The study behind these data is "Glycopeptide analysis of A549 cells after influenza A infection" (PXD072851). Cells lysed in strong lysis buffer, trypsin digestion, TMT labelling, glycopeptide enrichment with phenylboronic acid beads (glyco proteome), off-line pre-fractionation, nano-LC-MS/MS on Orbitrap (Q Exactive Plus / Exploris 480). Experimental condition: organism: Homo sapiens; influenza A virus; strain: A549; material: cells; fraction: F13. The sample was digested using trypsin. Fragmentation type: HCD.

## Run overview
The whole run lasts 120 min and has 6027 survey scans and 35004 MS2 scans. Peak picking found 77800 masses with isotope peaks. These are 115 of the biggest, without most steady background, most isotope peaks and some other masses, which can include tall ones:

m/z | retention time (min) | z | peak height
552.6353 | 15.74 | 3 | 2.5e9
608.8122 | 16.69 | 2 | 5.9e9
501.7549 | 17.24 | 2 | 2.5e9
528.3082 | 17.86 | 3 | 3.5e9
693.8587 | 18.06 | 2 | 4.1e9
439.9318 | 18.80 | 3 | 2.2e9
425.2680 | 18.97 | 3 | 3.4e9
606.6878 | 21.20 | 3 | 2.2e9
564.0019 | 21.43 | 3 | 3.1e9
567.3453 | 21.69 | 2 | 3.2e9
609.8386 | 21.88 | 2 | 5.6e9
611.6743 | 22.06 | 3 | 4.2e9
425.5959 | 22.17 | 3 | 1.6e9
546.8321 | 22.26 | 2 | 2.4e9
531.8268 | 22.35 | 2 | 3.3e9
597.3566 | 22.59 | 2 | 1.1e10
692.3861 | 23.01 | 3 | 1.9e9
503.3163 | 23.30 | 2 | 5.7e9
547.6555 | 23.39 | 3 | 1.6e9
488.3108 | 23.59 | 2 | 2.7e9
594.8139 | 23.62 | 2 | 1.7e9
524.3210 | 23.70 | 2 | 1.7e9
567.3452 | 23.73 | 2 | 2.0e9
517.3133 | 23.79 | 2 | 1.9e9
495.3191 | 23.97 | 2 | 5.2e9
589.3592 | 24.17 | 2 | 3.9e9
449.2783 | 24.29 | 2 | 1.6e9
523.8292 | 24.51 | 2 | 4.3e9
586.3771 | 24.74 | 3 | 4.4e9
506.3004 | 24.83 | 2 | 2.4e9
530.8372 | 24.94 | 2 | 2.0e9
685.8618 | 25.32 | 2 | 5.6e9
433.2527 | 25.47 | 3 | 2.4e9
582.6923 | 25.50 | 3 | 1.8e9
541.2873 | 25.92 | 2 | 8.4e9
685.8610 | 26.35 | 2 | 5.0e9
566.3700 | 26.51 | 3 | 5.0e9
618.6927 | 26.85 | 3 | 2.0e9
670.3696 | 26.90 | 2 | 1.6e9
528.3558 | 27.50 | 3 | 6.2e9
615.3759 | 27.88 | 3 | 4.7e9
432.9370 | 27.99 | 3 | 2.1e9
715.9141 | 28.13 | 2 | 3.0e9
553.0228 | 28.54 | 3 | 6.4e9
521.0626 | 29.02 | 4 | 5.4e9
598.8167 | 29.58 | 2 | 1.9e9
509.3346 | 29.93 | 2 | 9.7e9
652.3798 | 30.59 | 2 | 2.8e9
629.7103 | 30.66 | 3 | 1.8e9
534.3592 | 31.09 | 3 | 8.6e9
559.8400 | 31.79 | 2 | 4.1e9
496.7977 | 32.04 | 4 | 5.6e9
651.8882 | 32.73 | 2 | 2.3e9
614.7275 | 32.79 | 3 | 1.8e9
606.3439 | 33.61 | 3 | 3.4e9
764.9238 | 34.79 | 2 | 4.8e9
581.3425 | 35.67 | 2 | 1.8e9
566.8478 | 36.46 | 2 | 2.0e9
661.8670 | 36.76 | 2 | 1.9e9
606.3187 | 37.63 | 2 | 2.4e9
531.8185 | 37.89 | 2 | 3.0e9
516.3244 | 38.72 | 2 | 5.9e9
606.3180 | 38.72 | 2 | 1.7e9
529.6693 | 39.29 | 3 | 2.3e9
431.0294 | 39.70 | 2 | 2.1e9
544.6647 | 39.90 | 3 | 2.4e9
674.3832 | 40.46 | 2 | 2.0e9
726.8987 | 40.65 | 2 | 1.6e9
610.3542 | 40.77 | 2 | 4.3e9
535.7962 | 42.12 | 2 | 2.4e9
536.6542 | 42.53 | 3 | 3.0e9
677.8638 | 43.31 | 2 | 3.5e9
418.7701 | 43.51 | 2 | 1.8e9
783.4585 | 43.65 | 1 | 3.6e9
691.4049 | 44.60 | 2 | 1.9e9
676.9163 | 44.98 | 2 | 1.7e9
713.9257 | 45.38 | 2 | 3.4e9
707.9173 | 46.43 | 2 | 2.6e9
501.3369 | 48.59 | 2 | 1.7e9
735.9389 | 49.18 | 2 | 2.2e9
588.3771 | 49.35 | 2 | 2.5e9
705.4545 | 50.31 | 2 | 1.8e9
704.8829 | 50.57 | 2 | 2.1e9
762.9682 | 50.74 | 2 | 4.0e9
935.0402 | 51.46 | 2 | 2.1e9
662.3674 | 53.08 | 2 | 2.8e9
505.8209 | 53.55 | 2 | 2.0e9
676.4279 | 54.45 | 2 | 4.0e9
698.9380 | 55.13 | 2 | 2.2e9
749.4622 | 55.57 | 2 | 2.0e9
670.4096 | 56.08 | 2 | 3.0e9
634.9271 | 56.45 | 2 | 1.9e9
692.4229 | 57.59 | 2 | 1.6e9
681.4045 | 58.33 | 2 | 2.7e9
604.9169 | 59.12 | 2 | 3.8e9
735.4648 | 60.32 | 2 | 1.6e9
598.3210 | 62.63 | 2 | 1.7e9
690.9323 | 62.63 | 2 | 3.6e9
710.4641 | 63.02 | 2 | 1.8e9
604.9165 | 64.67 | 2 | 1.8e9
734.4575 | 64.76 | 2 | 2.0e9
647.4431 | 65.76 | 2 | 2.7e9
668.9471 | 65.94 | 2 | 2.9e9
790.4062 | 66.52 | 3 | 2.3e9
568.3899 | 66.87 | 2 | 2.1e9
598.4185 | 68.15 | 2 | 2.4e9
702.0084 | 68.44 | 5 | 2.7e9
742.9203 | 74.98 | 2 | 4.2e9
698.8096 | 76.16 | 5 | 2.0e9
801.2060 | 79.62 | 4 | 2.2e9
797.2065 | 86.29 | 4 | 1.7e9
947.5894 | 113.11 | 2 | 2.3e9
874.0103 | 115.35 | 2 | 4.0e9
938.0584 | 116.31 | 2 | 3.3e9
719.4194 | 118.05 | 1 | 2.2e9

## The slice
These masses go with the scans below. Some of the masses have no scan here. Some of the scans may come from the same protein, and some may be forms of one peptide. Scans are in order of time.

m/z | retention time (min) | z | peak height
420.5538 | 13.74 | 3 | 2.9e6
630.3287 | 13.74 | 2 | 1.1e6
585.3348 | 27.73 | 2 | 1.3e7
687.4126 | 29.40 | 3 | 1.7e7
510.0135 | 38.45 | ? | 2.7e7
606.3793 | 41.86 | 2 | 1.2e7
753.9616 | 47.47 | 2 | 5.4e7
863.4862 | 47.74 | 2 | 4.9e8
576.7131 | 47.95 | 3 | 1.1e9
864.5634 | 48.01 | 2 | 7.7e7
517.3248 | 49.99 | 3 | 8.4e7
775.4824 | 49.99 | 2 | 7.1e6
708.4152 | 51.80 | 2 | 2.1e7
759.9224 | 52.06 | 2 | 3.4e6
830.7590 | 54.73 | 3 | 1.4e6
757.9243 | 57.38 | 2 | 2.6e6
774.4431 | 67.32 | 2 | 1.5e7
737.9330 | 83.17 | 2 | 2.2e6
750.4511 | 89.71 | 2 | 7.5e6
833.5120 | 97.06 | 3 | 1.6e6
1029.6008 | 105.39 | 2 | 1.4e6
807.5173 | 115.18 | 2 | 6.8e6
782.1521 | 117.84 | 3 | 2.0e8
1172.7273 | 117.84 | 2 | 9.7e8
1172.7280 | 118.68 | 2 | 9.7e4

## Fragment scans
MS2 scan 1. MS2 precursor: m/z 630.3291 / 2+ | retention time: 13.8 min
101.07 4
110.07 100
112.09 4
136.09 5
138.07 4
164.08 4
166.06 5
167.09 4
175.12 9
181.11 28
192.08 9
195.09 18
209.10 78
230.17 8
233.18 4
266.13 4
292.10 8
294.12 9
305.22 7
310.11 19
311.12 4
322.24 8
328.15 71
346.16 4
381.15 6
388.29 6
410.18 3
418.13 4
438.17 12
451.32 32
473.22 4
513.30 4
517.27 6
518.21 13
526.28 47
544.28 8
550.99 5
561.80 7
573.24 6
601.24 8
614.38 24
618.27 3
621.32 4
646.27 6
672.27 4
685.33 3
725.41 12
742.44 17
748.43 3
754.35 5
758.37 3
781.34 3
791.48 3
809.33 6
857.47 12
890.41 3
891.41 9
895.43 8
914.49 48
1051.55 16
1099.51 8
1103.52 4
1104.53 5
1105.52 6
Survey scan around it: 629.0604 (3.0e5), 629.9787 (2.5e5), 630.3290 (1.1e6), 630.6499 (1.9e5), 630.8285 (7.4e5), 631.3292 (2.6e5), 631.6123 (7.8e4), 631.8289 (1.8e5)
Annotation: 451.32 = y1+ | 614.38 = y2+ | 742.44 = y3+ | 857.47 = y4+ | 914.49 = y5+ | 1051.55 = y6+ | 526.28 = y6++ | 561.80 = y7++ | 209.10 = b2+ | 346.16 = b3+ | 518.21 = b5+ | 646.27 = b6+ | 809.33 = b7+ | 725.41 = y3-NH3+ | 517.27 = y6-H2O++ | 328.15 = b3-H2O+ | 181.11 = a2+ | 618.27 = a6+ | 781.34 = a7+ | 621.32 = precursor-H2O++ | 167.09 = internal HG-CO | 195.09 = internal HG | 266.13 = internal AHG | 310.11 = internal HGD | 381.15 = internal AHGD | 438.17 = internal HGDQ | 101.07 = immonium Q | 110.07 = immonium H | 305.22 = tag ion
Candidates:
1. HAHGDQYK[TMTpro]	very high, 99%

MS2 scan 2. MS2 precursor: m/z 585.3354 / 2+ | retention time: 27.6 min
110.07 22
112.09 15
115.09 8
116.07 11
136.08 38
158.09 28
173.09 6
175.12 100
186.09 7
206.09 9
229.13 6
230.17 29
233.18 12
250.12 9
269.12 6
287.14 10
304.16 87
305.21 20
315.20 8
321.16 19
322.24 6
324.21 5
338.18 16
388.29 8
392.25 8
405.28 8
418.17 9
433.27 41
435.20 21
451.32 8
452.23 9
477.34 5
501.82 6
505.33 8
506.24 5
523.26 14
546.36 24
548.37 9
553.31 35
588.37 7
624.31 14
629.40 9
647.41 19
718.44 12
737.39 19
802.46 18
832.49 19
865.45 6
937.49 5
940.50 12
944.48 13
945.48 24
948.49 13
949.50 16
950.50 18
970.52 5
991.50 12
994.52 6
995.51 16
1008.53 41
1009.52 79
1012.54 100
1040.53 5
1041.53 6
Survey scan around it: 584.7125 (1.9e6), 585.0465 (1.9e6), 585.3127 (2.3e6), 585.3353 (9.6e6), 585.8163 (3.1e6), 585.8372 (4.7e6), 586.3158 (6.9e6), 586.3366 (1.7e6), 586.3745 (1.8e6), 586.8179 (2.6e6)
Annotation: 175.12 = y1+ | 338.18 = y2+ | 452.23 = y3+ | 523.26 = y4+ | 624.31 = y5+ | 737.39 = y6+ | 433.27 = b1+ | 546.36 = b2+ | 647.41 = b3+ | 718.44 = b4+ | 832.49 = b5+ | 158.09 = y1-NH3+ | 321.16 = y2-NH3+ | 435.20 = y3-NH3+ | 506.24 = y4-NH3+ | 629.40 = b3-H2O+ | 405.28 = a1+ | 269.12 = internal TAN-H2O | 287.14 = internal TAN | 112.09 = immonium R-NH3 | 136.08 = immonium Y | 305.21 = tag ion
Candidates:
1. [TMTpro]-QLTANYR	very high, 99%

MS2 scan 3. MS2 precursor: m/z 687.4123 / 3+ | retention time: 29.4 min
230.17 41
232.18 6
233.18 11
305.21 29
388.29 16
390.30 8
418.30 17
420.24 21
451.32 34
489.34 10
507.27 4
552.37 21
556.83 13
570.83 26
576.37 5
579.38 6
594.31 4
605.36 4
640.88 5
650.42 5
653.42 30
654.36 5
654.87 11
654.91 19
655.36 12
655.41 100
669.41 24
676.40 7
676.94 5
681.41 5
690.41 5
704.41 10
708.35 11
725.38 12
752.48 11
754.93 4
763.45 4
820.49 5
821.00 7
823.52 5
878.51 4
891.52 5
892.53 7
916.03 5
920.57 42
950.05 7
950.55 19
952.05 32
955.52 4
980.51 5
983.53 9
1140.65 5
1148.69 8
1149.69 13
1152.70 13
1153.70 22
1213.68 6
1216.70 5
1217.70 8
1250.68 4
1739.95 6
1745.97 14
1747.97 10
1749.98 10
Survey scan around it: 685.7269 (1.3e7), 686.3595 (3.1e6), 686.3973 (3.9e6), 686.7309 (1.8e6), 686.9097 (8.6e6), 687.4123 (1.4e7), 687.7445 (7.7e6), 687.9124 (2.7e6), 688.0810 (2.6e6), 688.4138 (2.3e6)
Annotation: 451.32 = y1+ | 552.37 = y2+ | 653.42 = y3+ | 752.48 = y4+ | 823.52 = y5+ | 920.57 = y6+ | 676.94 = y7++ | 821.00 = y10++ | 420.24 = b1+ | 507.27 = b2+ | 594.31 = b3+ | 708.35 = b4+ | 1140.65 = b5+ | 570.83 = b5++ | 654.87 = b7++ | 704.41 = b8++ | 754.93 = b9++ | 681.41 = precursor-H2O+++ | 305.21 = tag ion
Candidates:
1. [TMTpro]-N[Deamidated]SSNK[TMTpro]PAVTTK[TMTpro]	very high, 99%

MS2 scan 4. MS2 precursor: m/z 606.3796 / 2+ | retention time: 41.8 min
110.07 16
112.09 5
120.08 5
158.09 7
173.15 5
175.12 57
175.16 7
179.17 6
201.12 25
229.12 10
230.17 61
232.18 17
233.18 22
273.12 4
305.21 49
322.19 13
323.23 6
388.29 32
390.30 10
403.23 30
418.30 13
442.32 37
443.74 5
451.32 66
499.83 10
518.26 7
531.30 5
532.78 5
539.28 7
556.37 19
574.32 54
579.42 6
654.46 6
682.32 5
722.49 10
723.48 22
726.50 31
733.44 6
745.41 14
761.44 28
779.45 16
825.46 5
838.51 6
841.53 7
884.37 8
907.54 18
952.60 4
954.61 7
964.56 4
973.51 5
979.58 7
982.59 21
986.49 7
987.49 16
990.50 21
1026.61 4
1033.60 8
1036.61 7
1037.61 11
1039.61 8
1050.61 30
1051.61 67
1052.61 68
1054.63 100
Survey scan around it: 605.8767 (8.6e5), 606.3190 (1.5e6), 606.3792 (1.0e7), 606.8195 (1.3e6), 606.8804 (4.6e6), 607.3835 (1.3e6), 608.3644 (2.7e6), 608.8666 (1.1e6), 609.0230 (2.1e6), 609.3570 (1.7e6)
Annotation: none made
Candidates: no confident match

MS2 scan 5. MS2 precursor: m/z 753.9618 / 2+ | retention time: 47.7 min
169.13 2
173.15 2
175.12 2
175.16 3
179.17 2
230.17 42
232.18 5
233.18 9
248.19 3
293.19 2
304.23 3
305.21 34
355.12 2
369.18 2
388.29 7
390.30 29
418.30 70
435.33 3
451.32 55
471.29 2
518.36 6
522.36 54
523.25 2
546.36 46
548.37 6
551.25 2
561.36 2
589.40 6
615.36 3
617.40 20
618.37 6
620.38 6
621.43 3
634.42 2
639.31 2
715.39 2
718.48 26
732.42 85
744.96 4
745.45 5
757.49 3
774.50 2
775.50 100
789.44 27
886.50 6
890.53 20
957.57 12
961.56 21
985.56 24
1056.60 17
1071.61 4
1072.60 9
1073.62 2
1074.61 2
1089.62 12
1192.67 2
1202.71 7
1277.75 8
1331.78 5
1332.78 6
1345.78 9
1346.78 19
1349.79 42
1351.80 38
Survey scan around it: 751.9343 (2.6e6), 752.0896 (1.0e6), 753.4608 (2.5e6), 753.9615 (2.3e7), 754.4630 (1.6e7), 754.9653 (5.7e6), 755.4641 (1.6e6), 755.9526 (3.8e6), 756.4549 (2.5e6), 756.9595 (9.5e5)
Annotation: 451.32 = y1+ | 522.36 = y2+ | 621.43 = y3+ | 718.48 = y4+ | 775.50 = y5+ | 890.53 = y6+ | 961.56 = y7+ | 1089.62 = y8+ | 418.30 = b1+ | 546.36 = b2+ | 617.40 = b3+ | 732.42 = b4+ | 789.44 = b5+ | 886.50 = b6+ | 985.56 = b7+ | 1056.60 = b8+ | 1072.60 = y8-NH3+ | 715.39 = b4-NH3+ | 390.30 = a1+ | 518.36 = a2+ | 589.40 = a3+ | 957.57 = a7+ | 744.96 = precursor-H2O++ | 745.45 = precursor-NH3++ | 369.18 = internal N[Deamidated]GPV | 305.21 = tag ion
Candidates:
1. [TMTpro]-LQAN[Deamidated]GPVAK[TMTpro]	very high, 99%

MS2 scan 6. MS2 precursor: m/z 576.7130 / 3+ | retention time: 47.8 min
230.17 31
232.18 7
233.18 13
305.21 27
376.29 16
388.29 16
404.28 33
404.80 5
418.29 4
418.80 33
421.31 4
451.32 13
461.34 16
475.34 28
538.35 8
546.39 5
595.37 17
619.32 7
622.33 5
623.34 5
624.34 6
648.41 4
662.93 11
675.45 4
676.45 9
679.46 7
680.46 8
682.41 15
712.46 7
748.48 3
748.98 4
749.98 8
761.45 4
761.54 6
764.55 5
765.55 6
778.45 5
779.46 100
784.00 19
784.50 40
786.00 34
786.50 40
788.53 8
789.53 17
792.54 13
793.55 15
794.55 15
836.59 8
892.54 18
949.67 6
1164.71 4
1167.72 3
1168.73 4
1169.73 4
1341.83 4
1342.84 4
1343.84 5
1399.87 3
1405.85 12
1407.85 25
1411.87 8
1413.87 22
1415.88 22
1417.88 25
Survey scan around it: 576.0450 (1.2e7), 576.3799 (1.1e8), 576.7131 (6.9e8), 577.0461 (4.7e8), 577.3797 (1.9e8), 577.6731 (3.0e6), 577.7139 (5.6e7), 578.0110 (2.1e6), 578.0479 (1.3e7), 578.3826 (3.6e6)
Annotation: 451.32 = y1+ | 538.35 = y2+ | 595.37 = y3+ | 682.41 = y4+ | 779.46 = y5+ | 892.54 = y6+ | 662.93 = y7++ | 404.28 = b1+ | 836.59 = b2+ | 418.80 = b2++ | 949.67 = b3+ | 475.34 = b3++ | 761.45 = y5-H2O+ | 376.29 = a1+ | 305.21 = tag ion
Candidates:
1. [TMTpro]-VK[TMTpro]LPSGSK[TMTpro]	very high, 99%

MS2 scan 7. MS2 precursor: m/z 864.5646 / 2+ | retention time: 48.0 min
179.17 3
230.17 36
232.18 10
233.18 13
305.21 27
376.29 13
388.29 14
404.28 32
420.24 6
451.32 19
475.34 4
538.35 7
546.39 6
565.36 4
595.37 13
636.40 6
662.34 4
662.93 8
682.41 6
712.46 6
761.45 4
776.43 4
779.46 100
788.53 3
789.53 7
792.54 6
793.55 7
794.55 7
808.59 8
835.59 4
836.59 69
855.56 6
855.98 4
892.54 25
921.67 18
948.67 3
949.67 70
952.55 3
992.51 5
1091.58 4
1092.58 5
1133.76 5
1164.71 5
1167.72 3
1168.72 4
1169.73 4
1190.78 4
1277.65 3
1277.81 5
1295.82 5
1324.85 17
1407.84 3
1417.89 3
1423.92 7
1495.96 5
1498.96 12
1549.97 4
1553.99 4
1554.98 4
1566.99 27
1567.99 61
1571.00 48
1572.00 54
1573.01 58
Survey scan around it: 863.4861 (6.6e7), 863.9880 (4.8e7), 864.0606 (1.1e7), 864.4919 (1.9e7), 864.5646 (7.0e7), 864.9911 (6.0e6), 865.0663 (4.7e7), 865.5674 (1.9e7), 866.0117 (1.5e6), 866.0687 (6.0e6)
The same neutral mass as scan 6, in a different charge state and at about the same time. Shared peaks include that scan's b3+, y1+, y2+, y3+, y4+, y5+, y6+ and y7++.
Annotation: 451.32 = y1+ | 538.35 = y2+ | 595.37 = y3+ | 682.41 = y4+ | 779.46 = y5+ | 892.54 = y6+ | 1324.85 = y7+ | 662.93 = y7++ | 404.28 = b1+ | 836.59 = b2+ | 949.67 = b3+ | 1133.76 = b5+ | 1190.78 = b6+ | 1277.81 = b7+ | 761.45 = y5-H2O+ | 376.29 = a1+ | 808.59 = a2+ | 921.67 = a3+ | 855.56 = precursor-H2O++ | 546.39 = internal K[TMTpro]L | 305.21 = tag ion
Candidates:
1. [TMTpro]-VK[TMTpro]LPSGSK[TMTpro]	very high, 99%

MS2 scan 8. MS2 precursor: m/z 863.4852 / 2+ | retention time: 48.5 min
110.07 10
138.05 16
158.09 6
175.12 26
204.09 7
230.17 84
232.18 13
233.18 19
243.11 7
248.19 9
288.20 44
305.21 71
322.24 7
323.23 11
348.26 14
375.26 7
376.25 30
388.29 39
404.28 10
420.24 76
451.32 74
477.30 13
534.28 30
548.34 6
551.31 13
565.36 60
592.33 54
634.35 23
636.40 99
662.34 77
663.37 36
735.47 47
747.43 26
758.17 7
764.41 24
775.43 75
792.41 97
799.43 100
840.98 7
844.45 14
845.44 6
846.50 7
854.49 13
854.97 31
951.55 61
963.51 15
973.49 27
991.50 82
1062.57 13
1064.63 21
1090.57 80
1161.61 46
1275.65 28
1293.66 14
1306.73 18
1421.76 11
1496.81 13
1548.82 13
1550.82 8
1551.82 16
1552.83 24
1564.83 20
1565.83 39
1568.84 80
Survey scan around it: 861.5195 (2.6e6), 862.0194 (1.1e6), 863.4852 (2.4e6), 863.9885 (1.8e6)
Annotation: 451.32 = y1+ | 565.36 = y2+ | 636.40 = y3+ | 735.47 = y4+ | 951.55 = y6+ | 1064.63 = y7+ | 1306.73 = y9+ | 420.24 = b1+ | 534.28 = b2+ | 662.34 = b3+ | 775.43 = b4+ | 991.50 = b6+ | 1090.57 = b7+ | 1161.61 = b8+ | 1275.65 = b9+ | 548.34 = y2-NH3+ | 846.50 = y5-H2O+ | 844.45 = b5-H2O+ | 845.44 = b5-NH3+ | 973.49 = b6-H2O+ | 634.35 = a3+ | 747.43 = a4+ | 963.51 = a6+ | 1062.57 = a7+ | 854.49 = precursor-H2O++ | 854.97 = precursor-NH3++ | 243.11 = internal NQ | 305.21 = tag ion
Candidates:
1. [TMTpro]-DNQLSEVANK[TMTpro]	very high, 99%

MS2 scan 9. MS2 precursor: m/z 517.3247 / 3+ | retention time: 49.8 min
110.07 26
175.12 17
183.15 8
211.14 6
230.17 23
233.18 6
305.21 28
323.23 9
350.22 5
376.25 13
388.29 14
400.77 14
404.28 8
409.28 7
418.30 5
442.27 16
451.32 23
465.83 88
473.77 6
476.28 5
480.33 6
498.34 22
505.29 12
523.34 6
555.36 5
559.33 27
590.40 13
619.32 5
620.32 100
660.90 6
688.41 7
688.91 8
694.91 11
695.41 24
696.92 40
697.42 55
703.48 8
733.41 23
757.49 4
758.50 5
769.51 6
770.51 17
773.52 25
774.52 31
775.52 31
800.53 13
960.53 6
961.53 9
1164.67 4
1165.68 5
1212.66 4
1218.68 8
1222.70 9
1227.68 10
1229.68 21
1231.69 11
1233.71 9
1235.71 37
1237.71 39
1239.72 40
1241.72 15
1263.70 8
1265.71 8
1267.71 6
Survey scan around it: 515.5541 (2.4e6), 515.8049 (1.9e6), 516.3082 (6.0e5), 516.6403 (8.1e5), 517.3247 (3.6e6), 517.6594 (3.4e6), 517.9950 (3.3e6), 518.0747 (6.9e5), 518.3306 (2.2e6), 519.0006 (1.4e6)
Annotation: 451.32 = y1+ | 409.28 = y4++ | 465.83 = y5++ | 523.34 = y6++ | 376.25 = b1+ | 505.29 = b2+ | 620.32 = b3+ | 733.41 = b4+ | 590.40 = y2-NH3+ | 703.48 = y3-NH3+ | 800.53 = y4-NH3+ | 400.77 = y4-NH3++ | 480.33 = internal LPLR | 305.21 = tag ion
Candidates:
1. [TMTpro]-AEDLPLRK[TMTpro]	very high, 99%

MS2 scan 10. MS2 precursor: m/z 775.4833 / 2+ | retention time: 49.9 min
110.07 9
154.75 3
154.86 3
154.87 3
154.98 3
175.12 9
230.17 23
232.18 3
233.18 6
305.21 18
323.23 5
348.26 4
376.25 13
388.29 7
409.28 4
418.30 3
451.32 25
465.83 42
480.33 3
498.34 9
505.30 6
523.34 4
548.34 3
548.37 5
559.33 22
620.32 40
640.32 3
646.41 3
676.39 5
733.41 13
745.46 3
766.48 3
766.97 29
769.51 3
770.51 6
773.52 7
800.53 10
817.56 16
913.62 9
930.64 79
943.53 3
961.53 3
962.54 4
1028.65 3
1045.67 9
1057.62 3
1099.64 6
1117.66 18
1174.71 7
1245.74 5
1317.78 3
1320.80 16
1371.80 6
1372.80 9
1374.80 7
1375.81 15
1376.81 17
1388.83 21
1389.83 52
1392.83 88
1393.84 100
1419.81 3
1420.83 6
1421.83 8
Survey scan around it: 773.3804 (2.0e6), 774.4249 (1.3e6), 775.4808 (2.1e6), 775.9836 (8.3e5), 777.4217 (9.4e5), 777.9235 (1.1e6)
Same neutral mass as scan 9, in a different charge state and at about the same time. Recurring here: that scan's b1+, b2+, b3+, b4+, y1+, y4++, y5++ and y6++.
Annotation: 451.32 = y1+ | 817.56 = y4+ | 409.28 = y4++ | 930.64 = y5+ | 465.83 = y5++ | 1045.67 = y6+ | 523.34 = y6++ | 1174.71 = y7+ | 376.25 = b1+ | 505.30 = b2+ | 620.32 = b3+ | 733.41 = b4+ | 1099.64 = b7+ | 800.53 = y4-NH3+ | 913.62 = y5-NH3+ | 1028.65 = y6-NH3+ | 348.26 = a1+ | 766.48 = precursor-H2O++ | 766.97 = precursor-NH3++ | 480.33 = internal LPLR | 305.21 = tag ion
Candidates:
1. [TMTpro]-AEDLPLRK[TMTpro]	very high, 99%

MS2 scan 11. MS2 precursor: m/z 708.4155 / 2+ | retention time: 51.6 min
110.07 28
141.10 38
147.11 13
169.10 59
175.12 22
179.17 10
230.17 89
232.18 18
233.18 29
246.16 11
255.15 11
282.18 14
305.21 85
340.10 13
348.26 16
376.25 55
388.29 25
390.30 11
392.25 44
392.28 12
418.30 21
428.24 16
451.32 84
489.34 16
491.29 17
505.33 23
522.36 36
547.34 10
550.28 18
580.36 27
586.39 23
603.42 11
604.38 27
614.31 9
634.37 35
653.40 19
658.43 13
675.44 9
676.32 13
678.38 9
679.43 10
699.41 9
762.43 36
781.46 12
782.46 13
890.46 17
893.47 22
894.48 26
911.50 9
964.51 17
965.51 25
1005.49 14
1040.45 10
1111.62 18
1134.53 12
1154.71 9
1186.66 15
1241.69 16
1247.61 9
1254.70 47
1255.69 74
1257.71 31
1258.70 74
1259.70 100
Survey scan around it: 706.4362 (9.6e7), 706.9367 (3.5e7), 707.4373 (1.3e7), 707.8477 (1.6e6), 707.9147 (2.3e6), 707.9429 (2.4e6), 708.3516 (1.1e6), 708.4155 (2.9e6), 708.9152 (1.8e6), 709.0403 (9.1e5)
Annotation: 451.32 = y1+ | 418.30 = b1+ | 547.34 = b2+ | 678.38 = b3+ | 964.51 = b6+ | 390.30 = a1+ | 305.21 = tag ion | 965.51 = b6+ M+1
Candidates:
1. [TMTpro]-LEMATNK[TMTpro] picked at isotope +1	very low, 30%
2. [TMTpro]-LMDVMAK[TMTpro]	very low, 15%
3. something else	low, 55%
More than one peptide fits the precursor and some of the fragments.

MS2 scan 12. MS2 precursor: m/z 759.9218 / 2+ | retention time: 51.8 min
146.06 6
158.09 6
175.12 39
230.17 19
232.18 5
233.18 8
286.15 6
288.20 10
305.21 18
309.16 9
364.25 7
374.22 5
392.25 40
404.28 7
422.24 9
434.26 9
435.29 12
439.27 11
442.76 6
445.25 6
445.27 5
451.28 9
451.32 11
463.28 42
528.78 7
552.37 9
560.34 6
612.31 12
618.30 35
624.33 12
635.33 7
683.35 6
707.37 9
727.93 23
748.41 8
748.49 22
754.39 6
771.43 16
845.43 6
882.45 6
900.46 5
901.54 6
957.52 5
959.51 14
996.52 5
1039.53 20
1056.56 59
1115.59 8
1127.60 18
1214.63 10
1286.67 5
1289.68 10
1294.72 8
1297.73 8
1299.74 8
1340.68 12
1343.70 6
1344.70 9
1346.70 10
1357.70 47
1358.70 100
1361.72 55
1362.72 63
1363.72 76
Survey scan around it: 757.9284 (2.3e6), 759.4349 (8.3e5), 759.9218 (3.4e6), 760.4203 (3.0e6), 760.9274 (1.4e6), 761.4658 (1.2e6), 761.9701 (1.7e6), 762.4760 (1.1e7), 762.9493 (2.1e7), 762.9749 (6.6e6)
Annotation: 175.12 = y1+ | 374.22 = y3+ | 445.25 = y4+ | 635.33 = y5+ | 748.41 = y6+ | 959.51 = y8+ | 1056.56 = y9+ | 528.78 = y9++ | 1127.60 = y10+ | 392.25 = b1+ | 463.28 = b2+ | 560.34 = b3+ | 771.43 = b5+ | 158.09 = y1-NH3+ | 286.15 = y2-NH3+ | 618.30 = y5-NH3+ | 845.43 = y7-NH3+ | 1039.53 = y9-NH3+ | 445.27 = b2-H2O+ | 364.25 = a1+ | 435.29 = a2+ | 309.16 = internal PPN | 422.24 = internal PPNL | 612.31 = internal PPNLW[Trp->Kynurenin] | 683.35 = internal PPNLW[Trp->Kynurenin]A | 305.21 = tag ion
Candidates:
1. [TMTpro]-SAPPNLW[Trp->Kynurenin]AAQR	high, 90%

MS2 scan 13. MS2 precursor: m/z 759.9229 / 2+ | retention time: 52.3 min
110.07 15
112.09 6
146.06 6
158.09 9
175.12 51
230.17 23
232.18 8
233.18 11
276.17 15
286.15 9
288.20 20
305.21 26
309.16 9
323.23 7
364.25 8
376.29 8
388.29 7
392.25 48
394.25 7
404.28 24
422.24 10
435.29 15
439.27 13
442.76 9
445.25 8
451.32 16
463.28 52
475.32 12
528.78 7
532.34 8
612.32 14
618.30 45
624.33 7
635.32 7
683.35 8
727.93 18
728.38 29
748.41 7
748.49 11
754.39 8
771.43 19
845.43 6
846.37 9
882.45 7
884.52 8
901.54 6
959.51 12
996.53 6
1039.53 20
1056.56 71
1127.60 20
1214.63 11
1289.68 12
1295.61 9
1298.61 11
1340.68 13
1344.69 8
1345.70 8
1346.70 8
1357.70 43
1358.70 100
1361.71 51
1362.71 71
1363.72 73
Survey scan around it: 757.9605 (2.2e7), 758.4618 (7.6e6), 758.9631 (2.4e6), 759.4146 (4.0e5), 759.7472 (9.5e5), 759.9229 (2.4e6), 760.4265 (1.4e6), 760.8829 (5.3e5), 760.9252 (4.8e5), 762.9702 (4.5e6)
Same precursor as scan 12. The peaks in common include that scan's y1+, y4+, y5+, y6+, y8+, y9+, y9++ and y10+.
Annotation: 175.12 = y1+ | 445.25 = y4+ | 635.32 = y5+ | 748.41 = y6+ | 959.51 = y8+ | 1056.56 = y9+ | 528.78 = y9++ | 1127.60 = y10+ | 392.25 = b1+ | 463.28 = b2+ | 771.43 = b5+ | 884.52 = b6+ | 158.09 = y1-NH3+ | 286.15 = y2-NH3+ | 618.30 = y5-NH3+ | 845.43 = y7-NH3+ | 1039.53 = y9-NH3+ | 364.25 = a1+ | 435.29 = a2+ | 532.34 = a3+ | 309.16 = internal PPN | 422.24 = internal PPNL | 612.32 = internal PPNLW[Trp->Kynurenin] | 683.35 = internal PPNLW[Trp->Kynurenin]A | 112.09 = immonium R-NH3 | 305.21 = tag ion
Candidates:
1. [TMTpro]-SAPPNLW[Trp->Kynurenin]AAQR	high, 90%

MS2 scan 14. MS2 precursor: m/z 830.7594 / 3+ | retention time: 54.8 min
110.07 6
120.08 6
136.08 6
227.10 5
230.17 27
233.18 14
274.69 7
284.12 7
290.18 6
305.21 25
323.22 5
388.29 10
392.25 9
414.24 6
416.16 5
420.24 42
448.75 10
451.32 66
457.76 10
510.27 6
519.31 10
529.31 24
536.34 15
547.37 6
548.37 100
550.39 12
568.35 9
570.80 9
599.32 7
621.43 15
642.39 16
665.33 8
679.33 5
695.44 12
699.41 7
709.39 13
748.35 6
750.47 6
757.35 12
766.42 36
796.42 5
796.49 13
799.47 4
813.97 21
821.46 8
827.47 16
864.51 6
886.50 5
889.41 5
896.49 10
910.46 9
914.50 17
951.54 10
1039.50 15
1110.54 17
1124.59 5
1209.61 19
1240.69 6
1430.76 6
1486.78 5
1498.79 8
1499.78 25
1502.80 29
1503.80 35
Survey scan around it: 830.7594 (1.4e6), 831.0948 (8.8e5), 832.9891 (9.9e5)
Annotation: none made
Candidates: none found

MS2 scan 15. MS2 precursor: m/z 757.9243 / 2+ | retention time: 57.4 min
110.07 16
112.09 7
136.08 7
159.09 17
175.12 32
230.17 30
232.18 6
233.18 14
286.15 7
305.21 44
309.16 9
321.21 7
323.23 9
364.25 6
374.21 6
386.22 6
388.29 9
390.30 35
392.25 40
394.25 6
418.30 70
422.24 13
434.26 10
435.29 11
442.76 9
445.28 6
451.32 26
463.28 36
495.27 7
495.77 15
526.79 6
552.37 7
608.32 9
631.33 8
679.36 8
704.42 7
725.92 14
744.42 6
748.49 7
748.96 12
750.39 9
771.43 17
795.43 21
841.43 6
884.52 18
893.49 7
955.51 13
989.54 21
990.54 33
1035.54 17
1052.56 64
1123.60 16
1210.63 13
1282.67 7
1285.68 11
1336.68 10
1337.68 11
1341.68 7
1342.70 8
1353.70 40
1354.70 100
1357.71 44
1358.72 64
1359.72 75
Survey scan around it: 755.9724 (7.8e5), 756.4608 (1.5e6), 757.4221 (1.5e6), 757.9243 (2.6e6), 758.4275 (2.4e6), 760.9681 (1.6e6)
Relative to scan 12, this peptide measures about 3.99 Da lighter. Shared peaks include that scan's b1+, b2+, b5+, y1+ and y3+. Shifted by that mass, divided by the ion's charge: that scan's y5+ to 631.33, y6+ to 744.42, y8+ to 955.51, y9+ to 1052.56, y9++ to 526.79.
Annotation: 175.12 = y1+ | 374.21 = y3+ | 631.33 = y5+ | 744.42 = y6+ | 955.51 = y8+ | 1052.56 = y9+ | 526.79 = y9++ | 1123.60 = y10+ | 392.25 = b1+ | 463.28 = b2+ | 771.43 = b5+ | 884.52 = b6+ | 286.15 = y2-NH3+ | 841.43 = y7-NH3+ | 1035.54 = y9-NH3+ | 445.28 = b2-H2O+ | 364.25 = a1+ | 435.29 = a2+ | 309.16 = internal PPN | 422.24 = internal PPNL | 608.32 = internal PPNLW | 679.36 = internal PPNLWA | 112.09 = immonium R-NH3 | 159.09 = immonium W | 305.21 = tag ion
Candidates:
1. [TMTpro]-SAPPNLWAAQR	very high, 99%

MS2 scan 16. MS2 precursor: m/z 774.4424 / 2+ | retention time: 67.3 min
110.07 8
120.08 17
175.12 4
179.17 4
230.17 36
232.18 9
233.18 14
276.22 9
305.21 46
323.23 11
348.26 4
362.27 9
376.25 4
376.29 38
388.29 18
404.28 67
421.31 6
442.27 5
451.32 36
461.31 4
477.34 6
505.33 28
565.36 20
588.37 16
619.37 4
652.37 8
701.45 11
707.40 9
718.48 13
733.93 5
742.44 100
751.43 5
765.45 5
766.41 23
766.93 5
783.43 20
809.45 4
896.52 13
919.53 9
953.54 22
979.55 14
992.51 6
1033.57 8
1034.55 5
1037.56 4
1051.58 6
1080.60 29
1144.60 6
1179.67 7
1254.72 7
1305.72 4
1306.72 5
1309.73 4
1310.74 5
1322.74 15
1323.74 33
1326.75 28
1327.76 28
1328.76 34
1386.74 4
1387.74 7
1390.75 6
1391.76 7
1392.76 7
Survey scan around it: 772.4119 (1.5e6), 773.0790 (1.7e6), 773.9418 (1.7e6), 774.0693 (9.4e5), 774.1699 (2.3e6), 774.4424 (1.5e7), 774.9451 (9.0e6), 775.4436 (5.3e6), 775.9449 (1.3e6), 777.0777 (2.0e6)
Annotation: 451.32 = y1+ | 565.36 = y2+ | 783.43 = y3+ | 896.52 = y4+ | 1144.60 = y6+ | 404.28 = b1+ | 505.33 = b2+ | 652.37 = b3+ | 765.45 = b4+ | 766.41 = y3-NH3+ | 979.55 = y5-CH4SO+ | 1080.60 = y6-CH4SO+ | 588.37 = b3-CH4SO+ | 701.45 = b4-CH4SO+ | 919.53 = b5-CH4SO+ | 1033.57 = b6-CH4SO+ | 376.29 = a1+ | 477.34 = a2+ | 742.44 = precursor-CH4SO++ | 305.21 = tag ion
Candidates:
1. [TMTpro]-VTM[Oxidation]LW[Dioxidation]NK[TMTpro]	high, 90%

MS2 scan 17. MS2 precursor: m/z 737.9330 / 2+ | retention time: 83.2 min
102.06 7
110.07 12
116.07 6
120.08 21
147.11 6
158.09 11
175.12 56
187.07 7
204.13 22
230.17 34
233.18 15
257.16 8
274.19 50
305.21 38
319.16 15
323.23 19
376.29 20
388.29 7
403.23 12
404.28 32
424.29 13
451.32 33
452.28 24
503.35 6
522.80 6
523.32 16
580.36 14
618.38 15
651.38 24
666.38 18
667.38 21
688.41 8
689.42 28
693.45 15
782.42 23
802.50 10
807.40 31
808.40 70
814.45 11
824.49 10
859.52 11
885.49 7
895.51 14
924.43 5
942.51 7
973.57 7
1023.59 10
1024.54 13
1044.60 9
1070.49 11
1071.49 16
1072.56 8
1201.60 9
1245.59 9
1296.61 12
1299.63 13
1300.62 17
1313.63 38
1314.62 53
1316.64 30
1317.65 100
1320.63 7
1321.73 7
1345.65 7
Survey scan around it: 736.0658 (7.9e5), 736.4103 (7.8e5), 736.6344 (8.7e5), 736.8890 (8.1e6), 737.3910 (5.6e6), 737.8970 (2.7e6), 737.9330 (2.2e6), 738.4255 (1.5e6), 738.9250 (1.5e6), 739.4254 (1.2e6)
Annotation: 451.32 = y1+ | 580.36 = y2+ | 693.45 = y3+ | 824.49 = y4+ | 1023.59 = y6+ | 452.28 = b1+ | 523.32 = b2+ | 651.38 = b3+ | 782.42 = b4+ | 895.51 = b5+ | 1024.54 = b6+ | 424.29 = a1+ | 102.06 = immonium E | 120.08 = immonium F | 305.21 = tag ion
Candidates:
1. [TMTpro]-FAQMLEK[TMTpro]	very high, 99%

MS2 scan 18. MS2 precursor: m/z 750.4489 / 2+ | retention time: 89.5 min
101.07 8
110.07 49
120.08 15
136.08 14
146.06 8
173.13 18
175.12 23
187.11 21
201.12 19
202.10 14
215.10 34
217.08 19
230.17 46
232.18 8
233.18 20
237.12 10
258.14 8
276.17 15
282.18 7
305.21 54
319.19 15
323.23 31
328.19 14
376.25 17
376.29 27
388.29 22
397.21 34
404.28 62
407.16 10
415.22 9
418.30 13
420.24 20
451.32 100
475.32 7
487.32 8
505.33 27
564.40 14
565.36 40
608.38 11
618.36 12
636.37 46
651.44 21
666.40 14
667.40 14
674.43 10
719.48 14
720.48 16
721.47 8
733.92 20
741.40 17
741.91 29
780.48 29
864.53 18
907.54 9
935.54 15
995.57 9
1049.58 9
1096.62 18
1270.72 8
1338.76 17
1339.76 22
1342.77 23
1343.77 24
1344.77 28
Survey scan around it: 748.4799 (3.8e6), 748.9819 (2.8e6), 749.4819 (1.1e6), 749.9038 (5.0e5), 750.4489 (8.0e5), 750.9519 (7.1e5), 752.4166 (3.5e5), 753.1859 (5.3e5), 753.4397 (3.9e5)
Compared with scan 16, this peptide measures about 47.99 Da lighter. The peaks in common include that scan's b1+, b2+, y1+ and y2+. Moved by the same mass: scan 16's y6+ to 1096.62.
Annotation: 451.32 = y1+ | 565.36 = y2+ | 864.53 = y4+ | 995.57 = y5+ | 1096.62 = y6+ | 404.28 = b1+ | 505.33 = b2+ | 636.37 = b3+ | 935.54 = b5+ | 1049.58 = b6+ | 487.32 = b2-H2O+ | 618.36 = b3-H2O+ | 376.29 = a1+ | 608.38 = a3+ | 907.54 = a5+ | 305.21 = tag ion
Candidates:
1. [TMTpro]-VTMLWNK[TMTpro]	high, 95%

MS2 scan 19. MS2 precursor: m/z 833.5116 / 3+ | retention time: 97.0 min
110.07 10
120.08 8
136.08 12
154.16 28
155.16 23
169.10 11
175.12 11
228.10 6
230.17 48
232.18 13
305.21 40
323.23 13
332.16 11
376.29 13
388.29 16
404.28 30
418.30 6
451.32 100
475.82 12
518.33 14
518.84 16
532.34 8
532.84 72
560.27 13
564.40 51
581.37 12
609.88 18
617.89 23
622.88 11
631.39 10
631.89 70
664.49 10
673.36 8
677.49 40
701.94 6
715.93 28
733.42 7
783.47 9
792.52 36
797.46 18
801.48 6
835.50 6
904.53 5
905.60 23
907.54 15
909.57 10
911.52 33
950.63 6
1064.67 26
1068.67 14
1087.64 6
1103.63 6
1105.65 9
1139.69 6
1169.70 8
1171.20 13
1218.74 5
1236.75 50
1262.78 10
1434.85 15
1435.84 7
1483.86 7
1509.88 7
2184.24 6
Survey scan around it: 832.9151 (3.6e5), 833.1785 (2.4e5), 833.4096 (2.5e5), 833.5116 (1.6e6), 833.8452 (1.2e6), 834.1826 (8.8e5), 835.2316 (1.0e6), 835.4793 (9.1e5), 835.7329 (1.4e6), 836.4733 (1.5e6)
Annotation: 451.32 = y1+ | 564.40 = y2+ | 677.49 = y3+ | 792.52 = y4+ | 905.60 = y5+ | 1068.67 = y6+ | 1139.69 = y7+ | 1236.75 = y8+ | 1434.85 = y10+ | 404.28 = b1+ | 518.33 = b2+ | 950.63 = b3+ | 475.82 = b3++ | 1064.67 = b4+ | 532.84 = b4++ | 581.37 = b5++ | 1262.78 = b6+ | 631.89 = b6++ | 715.93 = b8++ | 797.46 = b9++ | 911.52 = b11++ | 1218.74 = y8-H2O+ | 609.88 = y8-H2O++ | 622.88 = b6-H2O++ | 376.29 = a1+ | 169.10 = internal PA | 332.16 = internal PAY | 560.27 = internal PAYLD | 673.36 = internal PAYLDL | 136.08 = immonium Y | 305.21 = tag ion
Candidates:
1. [TMTpro]-VNK[TMTpro]NPTPAYLDLLK[TMTpro]	very high, 99%

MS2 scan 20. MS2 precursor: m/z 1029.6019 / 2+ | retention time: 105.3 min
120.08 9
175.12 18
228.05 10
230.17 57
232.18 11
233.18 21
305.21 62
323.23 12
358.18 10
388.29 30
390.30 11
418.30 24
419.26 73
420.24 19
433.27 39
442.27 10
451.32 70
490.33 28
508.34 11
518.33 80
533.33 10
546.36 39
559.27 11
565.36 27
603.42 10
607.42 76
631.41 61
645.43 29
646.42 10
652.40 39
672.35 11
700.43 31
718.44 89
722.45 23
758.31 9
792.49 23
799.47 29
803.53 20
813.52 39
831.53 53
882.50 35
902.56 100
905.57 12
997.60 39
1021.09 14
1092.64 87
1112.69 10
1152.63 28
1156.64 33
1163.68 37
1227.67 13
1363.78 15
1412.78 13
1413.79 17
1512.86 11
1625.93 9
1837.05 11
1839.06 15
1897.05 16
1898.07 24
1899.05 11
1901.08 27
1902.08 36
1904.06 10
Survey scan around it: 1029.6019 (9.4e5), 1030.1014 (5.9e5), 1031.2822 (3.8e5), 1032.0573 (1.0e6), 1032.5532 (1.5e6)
Annotation: 451.32 = y1+ | 565.36 = y2+ | 652.40 = y3+ | 799.47 = y4+ | 1156.64 = y7+ | 1227.67 = y8+ | 419.26 = b1+ | 518.33 = b2+ | 631.41 = b3+ | 718.44 = b4+ | 831.53 = b5+ | 902.56 = b6+ | 1112.69 = b8+ | 882.50 = y5-CH4SO+ | 1092.64 = y7-CH4SO+ | 1163.68 = y8-CH4SO+ | 700.43 = b4-H2O+ | 813.52 = b5-H2O+ | 490.33 = a2+ | 603.42 = a3+ | 803.53 = a5+ | 997.60 = precursor-CH4SO++ | 1021.09 = precursor-NH3++ | 358.18 = internal PIM[Oxidation] | 120.08 = immonium F | 305.21 = tag ion
Candidates:
1. [TMTpro]-NVLSIAPIM[Oxidation]FSNK[TMTpro]	low, 50%
2. [TMTpro]-NVLSIAPLM[Oxidation]FSNK[TMTpro]	low, 50%
Mass alone cannot separate the I and L versions.

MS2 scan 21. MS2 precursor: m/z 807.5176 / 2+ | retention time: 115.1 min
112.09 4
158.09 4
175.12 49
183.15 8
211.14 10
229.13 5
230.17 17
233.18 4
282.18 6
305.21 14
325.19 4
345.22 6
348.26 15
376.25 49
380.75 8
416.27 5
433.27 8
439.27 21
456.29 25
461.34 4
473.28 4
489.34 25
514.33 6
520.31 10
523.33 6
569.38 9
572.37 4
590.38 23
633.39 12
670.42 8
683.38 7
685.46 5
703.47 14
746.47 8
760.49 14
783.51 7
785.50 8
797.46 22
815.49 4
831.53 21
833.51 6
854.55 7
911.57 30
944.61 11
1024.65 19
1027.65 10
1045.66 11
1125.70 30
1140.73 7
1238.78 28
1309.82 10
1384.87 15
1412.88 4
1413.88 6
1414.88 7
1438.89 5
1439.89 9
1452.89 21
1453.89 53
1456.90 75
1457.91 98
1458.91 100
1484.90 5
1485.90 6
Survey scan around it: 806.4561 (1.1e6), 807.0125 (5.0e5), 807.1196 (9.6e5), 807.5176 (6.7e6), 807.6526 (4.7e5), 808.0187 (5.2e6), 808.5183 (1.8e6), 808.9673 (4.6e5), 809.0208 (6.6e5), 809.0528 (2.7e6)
Annotation: 175.12 = y1+ | 456.29 = y4+ | 569.38 = y5+ | 670.42 = y6+ | 783.51 = y7+ | 854.55 = y8+ | 911.57 = y9+ | 1024.65 = y10+ | 1125.70 = y11+ | 1238.78 = y12+ | 376.25 = b1+ | 489.34 = b2+ | 590.38 = b3+ | 703.47 = b4+ | 760.49 = b5+ | 831.53 = b6+ | 944.61 = b7+ | 1045.66 = b8+ | 158.09 = y1-NH3+ | 229.13 = y2-NH3+ | 439.27 = y4-NH3+ | 572.37 = b3-H2O+ | 685.46 = b4-H2O+ | 1027.65 = b8-H2O+ | 1140.73 = b9-H2O+ | 348.26 = a1+ | 461.34 = a2+ | 183.15 = internal LP-CO | 211.14 = internal LP | 282.18 = internal PLA | 112.09 = immonium R-NH3 | 305.21 = tag ion
Candidates:
1. [TMTpro]-ALTLGALTLPLAR	very high, 99%

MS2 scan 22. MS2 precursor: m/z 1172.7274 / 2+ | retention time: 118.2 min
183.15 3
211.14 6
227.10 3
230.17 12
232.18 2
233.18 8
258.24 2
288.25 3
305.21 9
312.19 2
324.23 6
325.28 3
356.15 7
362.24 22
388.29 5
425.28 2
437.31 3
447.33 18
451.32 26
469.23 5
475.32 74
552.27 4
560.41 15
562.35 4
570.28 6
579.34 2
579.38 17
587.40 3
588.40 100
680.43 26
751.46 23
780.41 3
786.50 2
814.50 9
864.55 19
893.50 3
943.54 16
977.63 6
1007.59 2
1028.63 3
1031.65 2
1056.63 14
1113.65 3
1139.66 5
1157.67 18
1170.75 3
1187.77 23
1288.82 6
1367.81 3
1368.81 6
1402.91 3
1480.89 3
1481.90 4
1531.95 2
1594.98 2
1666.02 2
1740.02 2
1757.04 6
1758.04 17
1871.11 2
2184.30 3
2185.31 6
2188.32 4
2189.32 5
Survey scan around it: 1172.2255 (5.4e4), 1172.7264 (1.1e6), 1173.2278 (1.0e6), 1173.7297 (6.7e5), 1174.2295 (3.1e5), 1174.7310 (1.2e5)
Annotation: 451.32 = y1+ | 579.38 = y2+ | 680.43 = y3+ | 751.46 = y4+ | 864.55 = y5+ | 977.63 = y6+ | 1187.77 = y8+ | 1288.82 = y9+ | 1757.04 = y13+ | 362.24 = b1+ | 475.32 = b2+ | 588.40 = b3+ | 814.50 = b5+ | 943.54 = b6+ | 1056.63 = b7+ | 1157.67 = b8+ | 1367.81 = b10+ | 1480.89 = b11+ | 562.35 = y2-NH3+ | 1740.02 = y13-NH3+ | 1139.66 = b8-H2O+ | 447.33 = a2+ | 560.41 = a3+ | 786.50 = a5+ | 1028.63 = a7+ | 183.15 = internal LP-CO | 211.14 = internal LP | 227.10 = internal PE | 312.19 = internal LTP | 324.23 = internal LLP | 356.15 = internal PEE | 425.28 = internal LTPL | 437.31 = internal PLIL | 469.23 = internal LPEE | 570.28 = internal PEELT | 305.21 = tag ion | 1481.90 = b11+ M+1
Candidates:
1. [TMTpro]-GLLPEELTPLILATQK[TMTpro]	very high, 99%

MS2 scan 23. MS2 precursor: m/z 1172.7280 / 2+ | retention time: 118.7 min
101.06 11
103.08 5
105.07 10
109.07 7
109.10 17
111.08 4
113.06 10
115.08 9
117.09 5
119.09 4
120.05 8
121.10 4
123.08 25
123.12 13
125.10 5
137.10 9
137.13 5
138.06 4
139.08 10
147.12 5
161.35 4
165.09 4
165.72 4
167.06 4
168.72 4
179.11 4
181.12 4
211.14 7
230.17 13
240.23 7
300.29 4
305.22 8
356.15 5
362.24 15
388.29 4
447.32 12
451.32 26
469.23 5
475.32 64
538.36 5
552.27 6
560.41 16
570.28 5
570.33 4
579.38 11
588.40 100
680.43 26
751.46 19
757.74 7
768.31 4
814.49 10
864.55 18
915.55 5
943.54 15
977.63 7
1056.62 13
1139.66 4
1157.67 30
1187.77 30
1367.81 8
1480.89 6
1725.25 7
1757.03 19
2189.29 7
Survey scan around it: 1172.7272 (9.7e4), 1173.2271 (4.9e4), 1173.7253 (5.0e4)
Same precursor as scan 22. Shared peaks include that scan's y1+, y2+, y3+, y4+, y5+, y6+, y8+ and y13+.
Annotation: 451.32 = y1+ | 579.38 = y2+ | 680.43 = y3+ | 751.46 = y4+ | 864.55 = y5+ | 977.63 = y6+ | 1187.77 = y8+ | 1757.03 = y13+ | 362.24 = b1+ | 475.32 = b2+ | 588.40 = b3+ | 814.49 = b5+ | 943.54 = b6+ | 1056.62 = b7+ | 1157.67 = b8+ | 1367.81 = b10+ | 1480.89 = b11+ | 1139.66 = b8-H2O+ | 447.32 = a2+ | 560.41 = a3+ | 915.55 = a6+ | 211.14 = internal LP | 356.15 = internal PEE | 469.23 = internal LPEE | 570.28 = internal PEELT | 305.22 = tag ion
Candidates:
1. [TMTpro]-GLLPEELTPLILATQK[TMTpro]	very high, 99%

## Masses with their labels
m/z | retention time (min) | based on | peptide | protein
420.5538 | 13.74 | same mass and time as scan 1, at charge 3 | HAHGDQYK[TMTpro] | IDH2
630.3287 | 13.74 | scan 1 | HAHGDQYK[TMTpro] | IDH2
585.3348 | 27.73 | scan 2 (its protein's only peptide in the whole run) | [TMTpro]-QLTANYR | BTAF1 (rests on one peptide)
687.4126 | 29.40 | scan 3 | [TMTpro]-N[Deamidated]SSNK[TMTpro]PAVTTK[TMTpro] | NOLC1
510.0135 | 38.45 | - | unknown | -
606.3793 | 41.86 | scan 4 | unknown | -
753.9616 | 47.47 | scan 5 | [TMTpro]-LQAN[Deamidated]GPVAK[TMTpro] | NOLC1
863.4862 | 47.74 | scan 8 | [TMTpro]-DNQLSEVANK[TMTpro] | NOLC1
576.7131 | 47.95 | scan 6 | [TMTpro]-VK[TMTpro]LPSGSK[TMTpro] | RPL8
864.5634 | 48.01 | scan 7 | [TMTpro]-VK[TMTpro]LPSGSK[TMTpro] | RPL8
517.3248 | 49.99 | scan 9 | [TMTpro]-AEDLPLRK[TMTpro] | ESYT1
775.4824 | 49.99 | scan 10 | [TMTpro]-AEDLPLRK[TMTpro] | ESYT1
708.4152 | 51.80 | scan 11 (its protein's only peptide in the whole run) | [TMTpro]-LEMATNK[TMTpro] picked at isotope +1 (only a guess) | SWAP70, if the peptide is right (rests on one peptide)
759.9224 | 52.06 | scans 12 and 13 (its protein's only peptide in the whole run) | [TMTpro]-SAPPNLW[Trp->Kynurenin]AAQR | BAD (rests on one peptide)
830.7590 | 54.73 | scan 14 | unknown | -
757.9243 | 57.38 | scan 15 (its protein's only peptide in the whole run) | [TMTpro]-SAPPNLWAAQR | BAD (rests on one peptide)
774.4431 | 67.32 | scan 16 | [TMTpro]-VTM[Oxidation]LW[Dioxidation]NK[TMTpro] | EIF2A
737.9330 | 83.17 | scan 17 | [TMTpro]-FAQMLEK[TMTpro] | IDH2
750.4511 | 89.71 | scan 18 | [TMTpro]-VTMLWNK[TMTpro] | EIF2A
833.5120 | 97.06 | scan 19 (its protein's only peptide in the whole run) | [TMTpro]-VNK[TMTpro]NPTPAYLDLLK[TMTpro] | ZNF217 (rests on one peptide)
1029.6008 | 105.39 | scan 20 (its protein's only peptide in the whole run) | [TMTpro]-NVLSIAPIM[Oxidation]FSNK[TMTpro] (I or L uncertain) | PB1 (rests on one peptide)
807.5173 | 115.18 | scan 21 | [TMTpro]-ALTLGALTLPLAR | ESYT1
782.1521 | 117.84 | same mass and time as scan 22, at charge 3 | [TMTpro]-GLLPEELTPLILATQK[TMTpro] | ETFA
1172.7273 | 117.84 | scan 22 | [TMTpro]-GLLPEELTPLILATQK[TMTpro] | ETFA
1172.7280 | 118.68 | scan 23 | [TMTpro]-GLLPEELTPLILATQK[TMTpro] | ETFA

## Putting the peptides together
- Scans 1 and 17: 2 peptides of Isocitrate dehydrogenase [NADP], mitochondrial (IDH2, P48735). These scans cover residues 173-180 and 394-400 of its 452 residues.
- Scans 3, 5 and 8: 3 peptides of Nucleolar and coiled-body phosphoprotein 1 (NOLC1, Q14978). These scans cover residues 24-33, 68-76 and 386-396 of its 699 residues.
- Scans 9, 10 and 21: 2 peptides of Extended synaptotagmin-1 (ESYT1, Q9BSJ8). These scans cover residues 551-563 and 807-814 of its 1104 residues.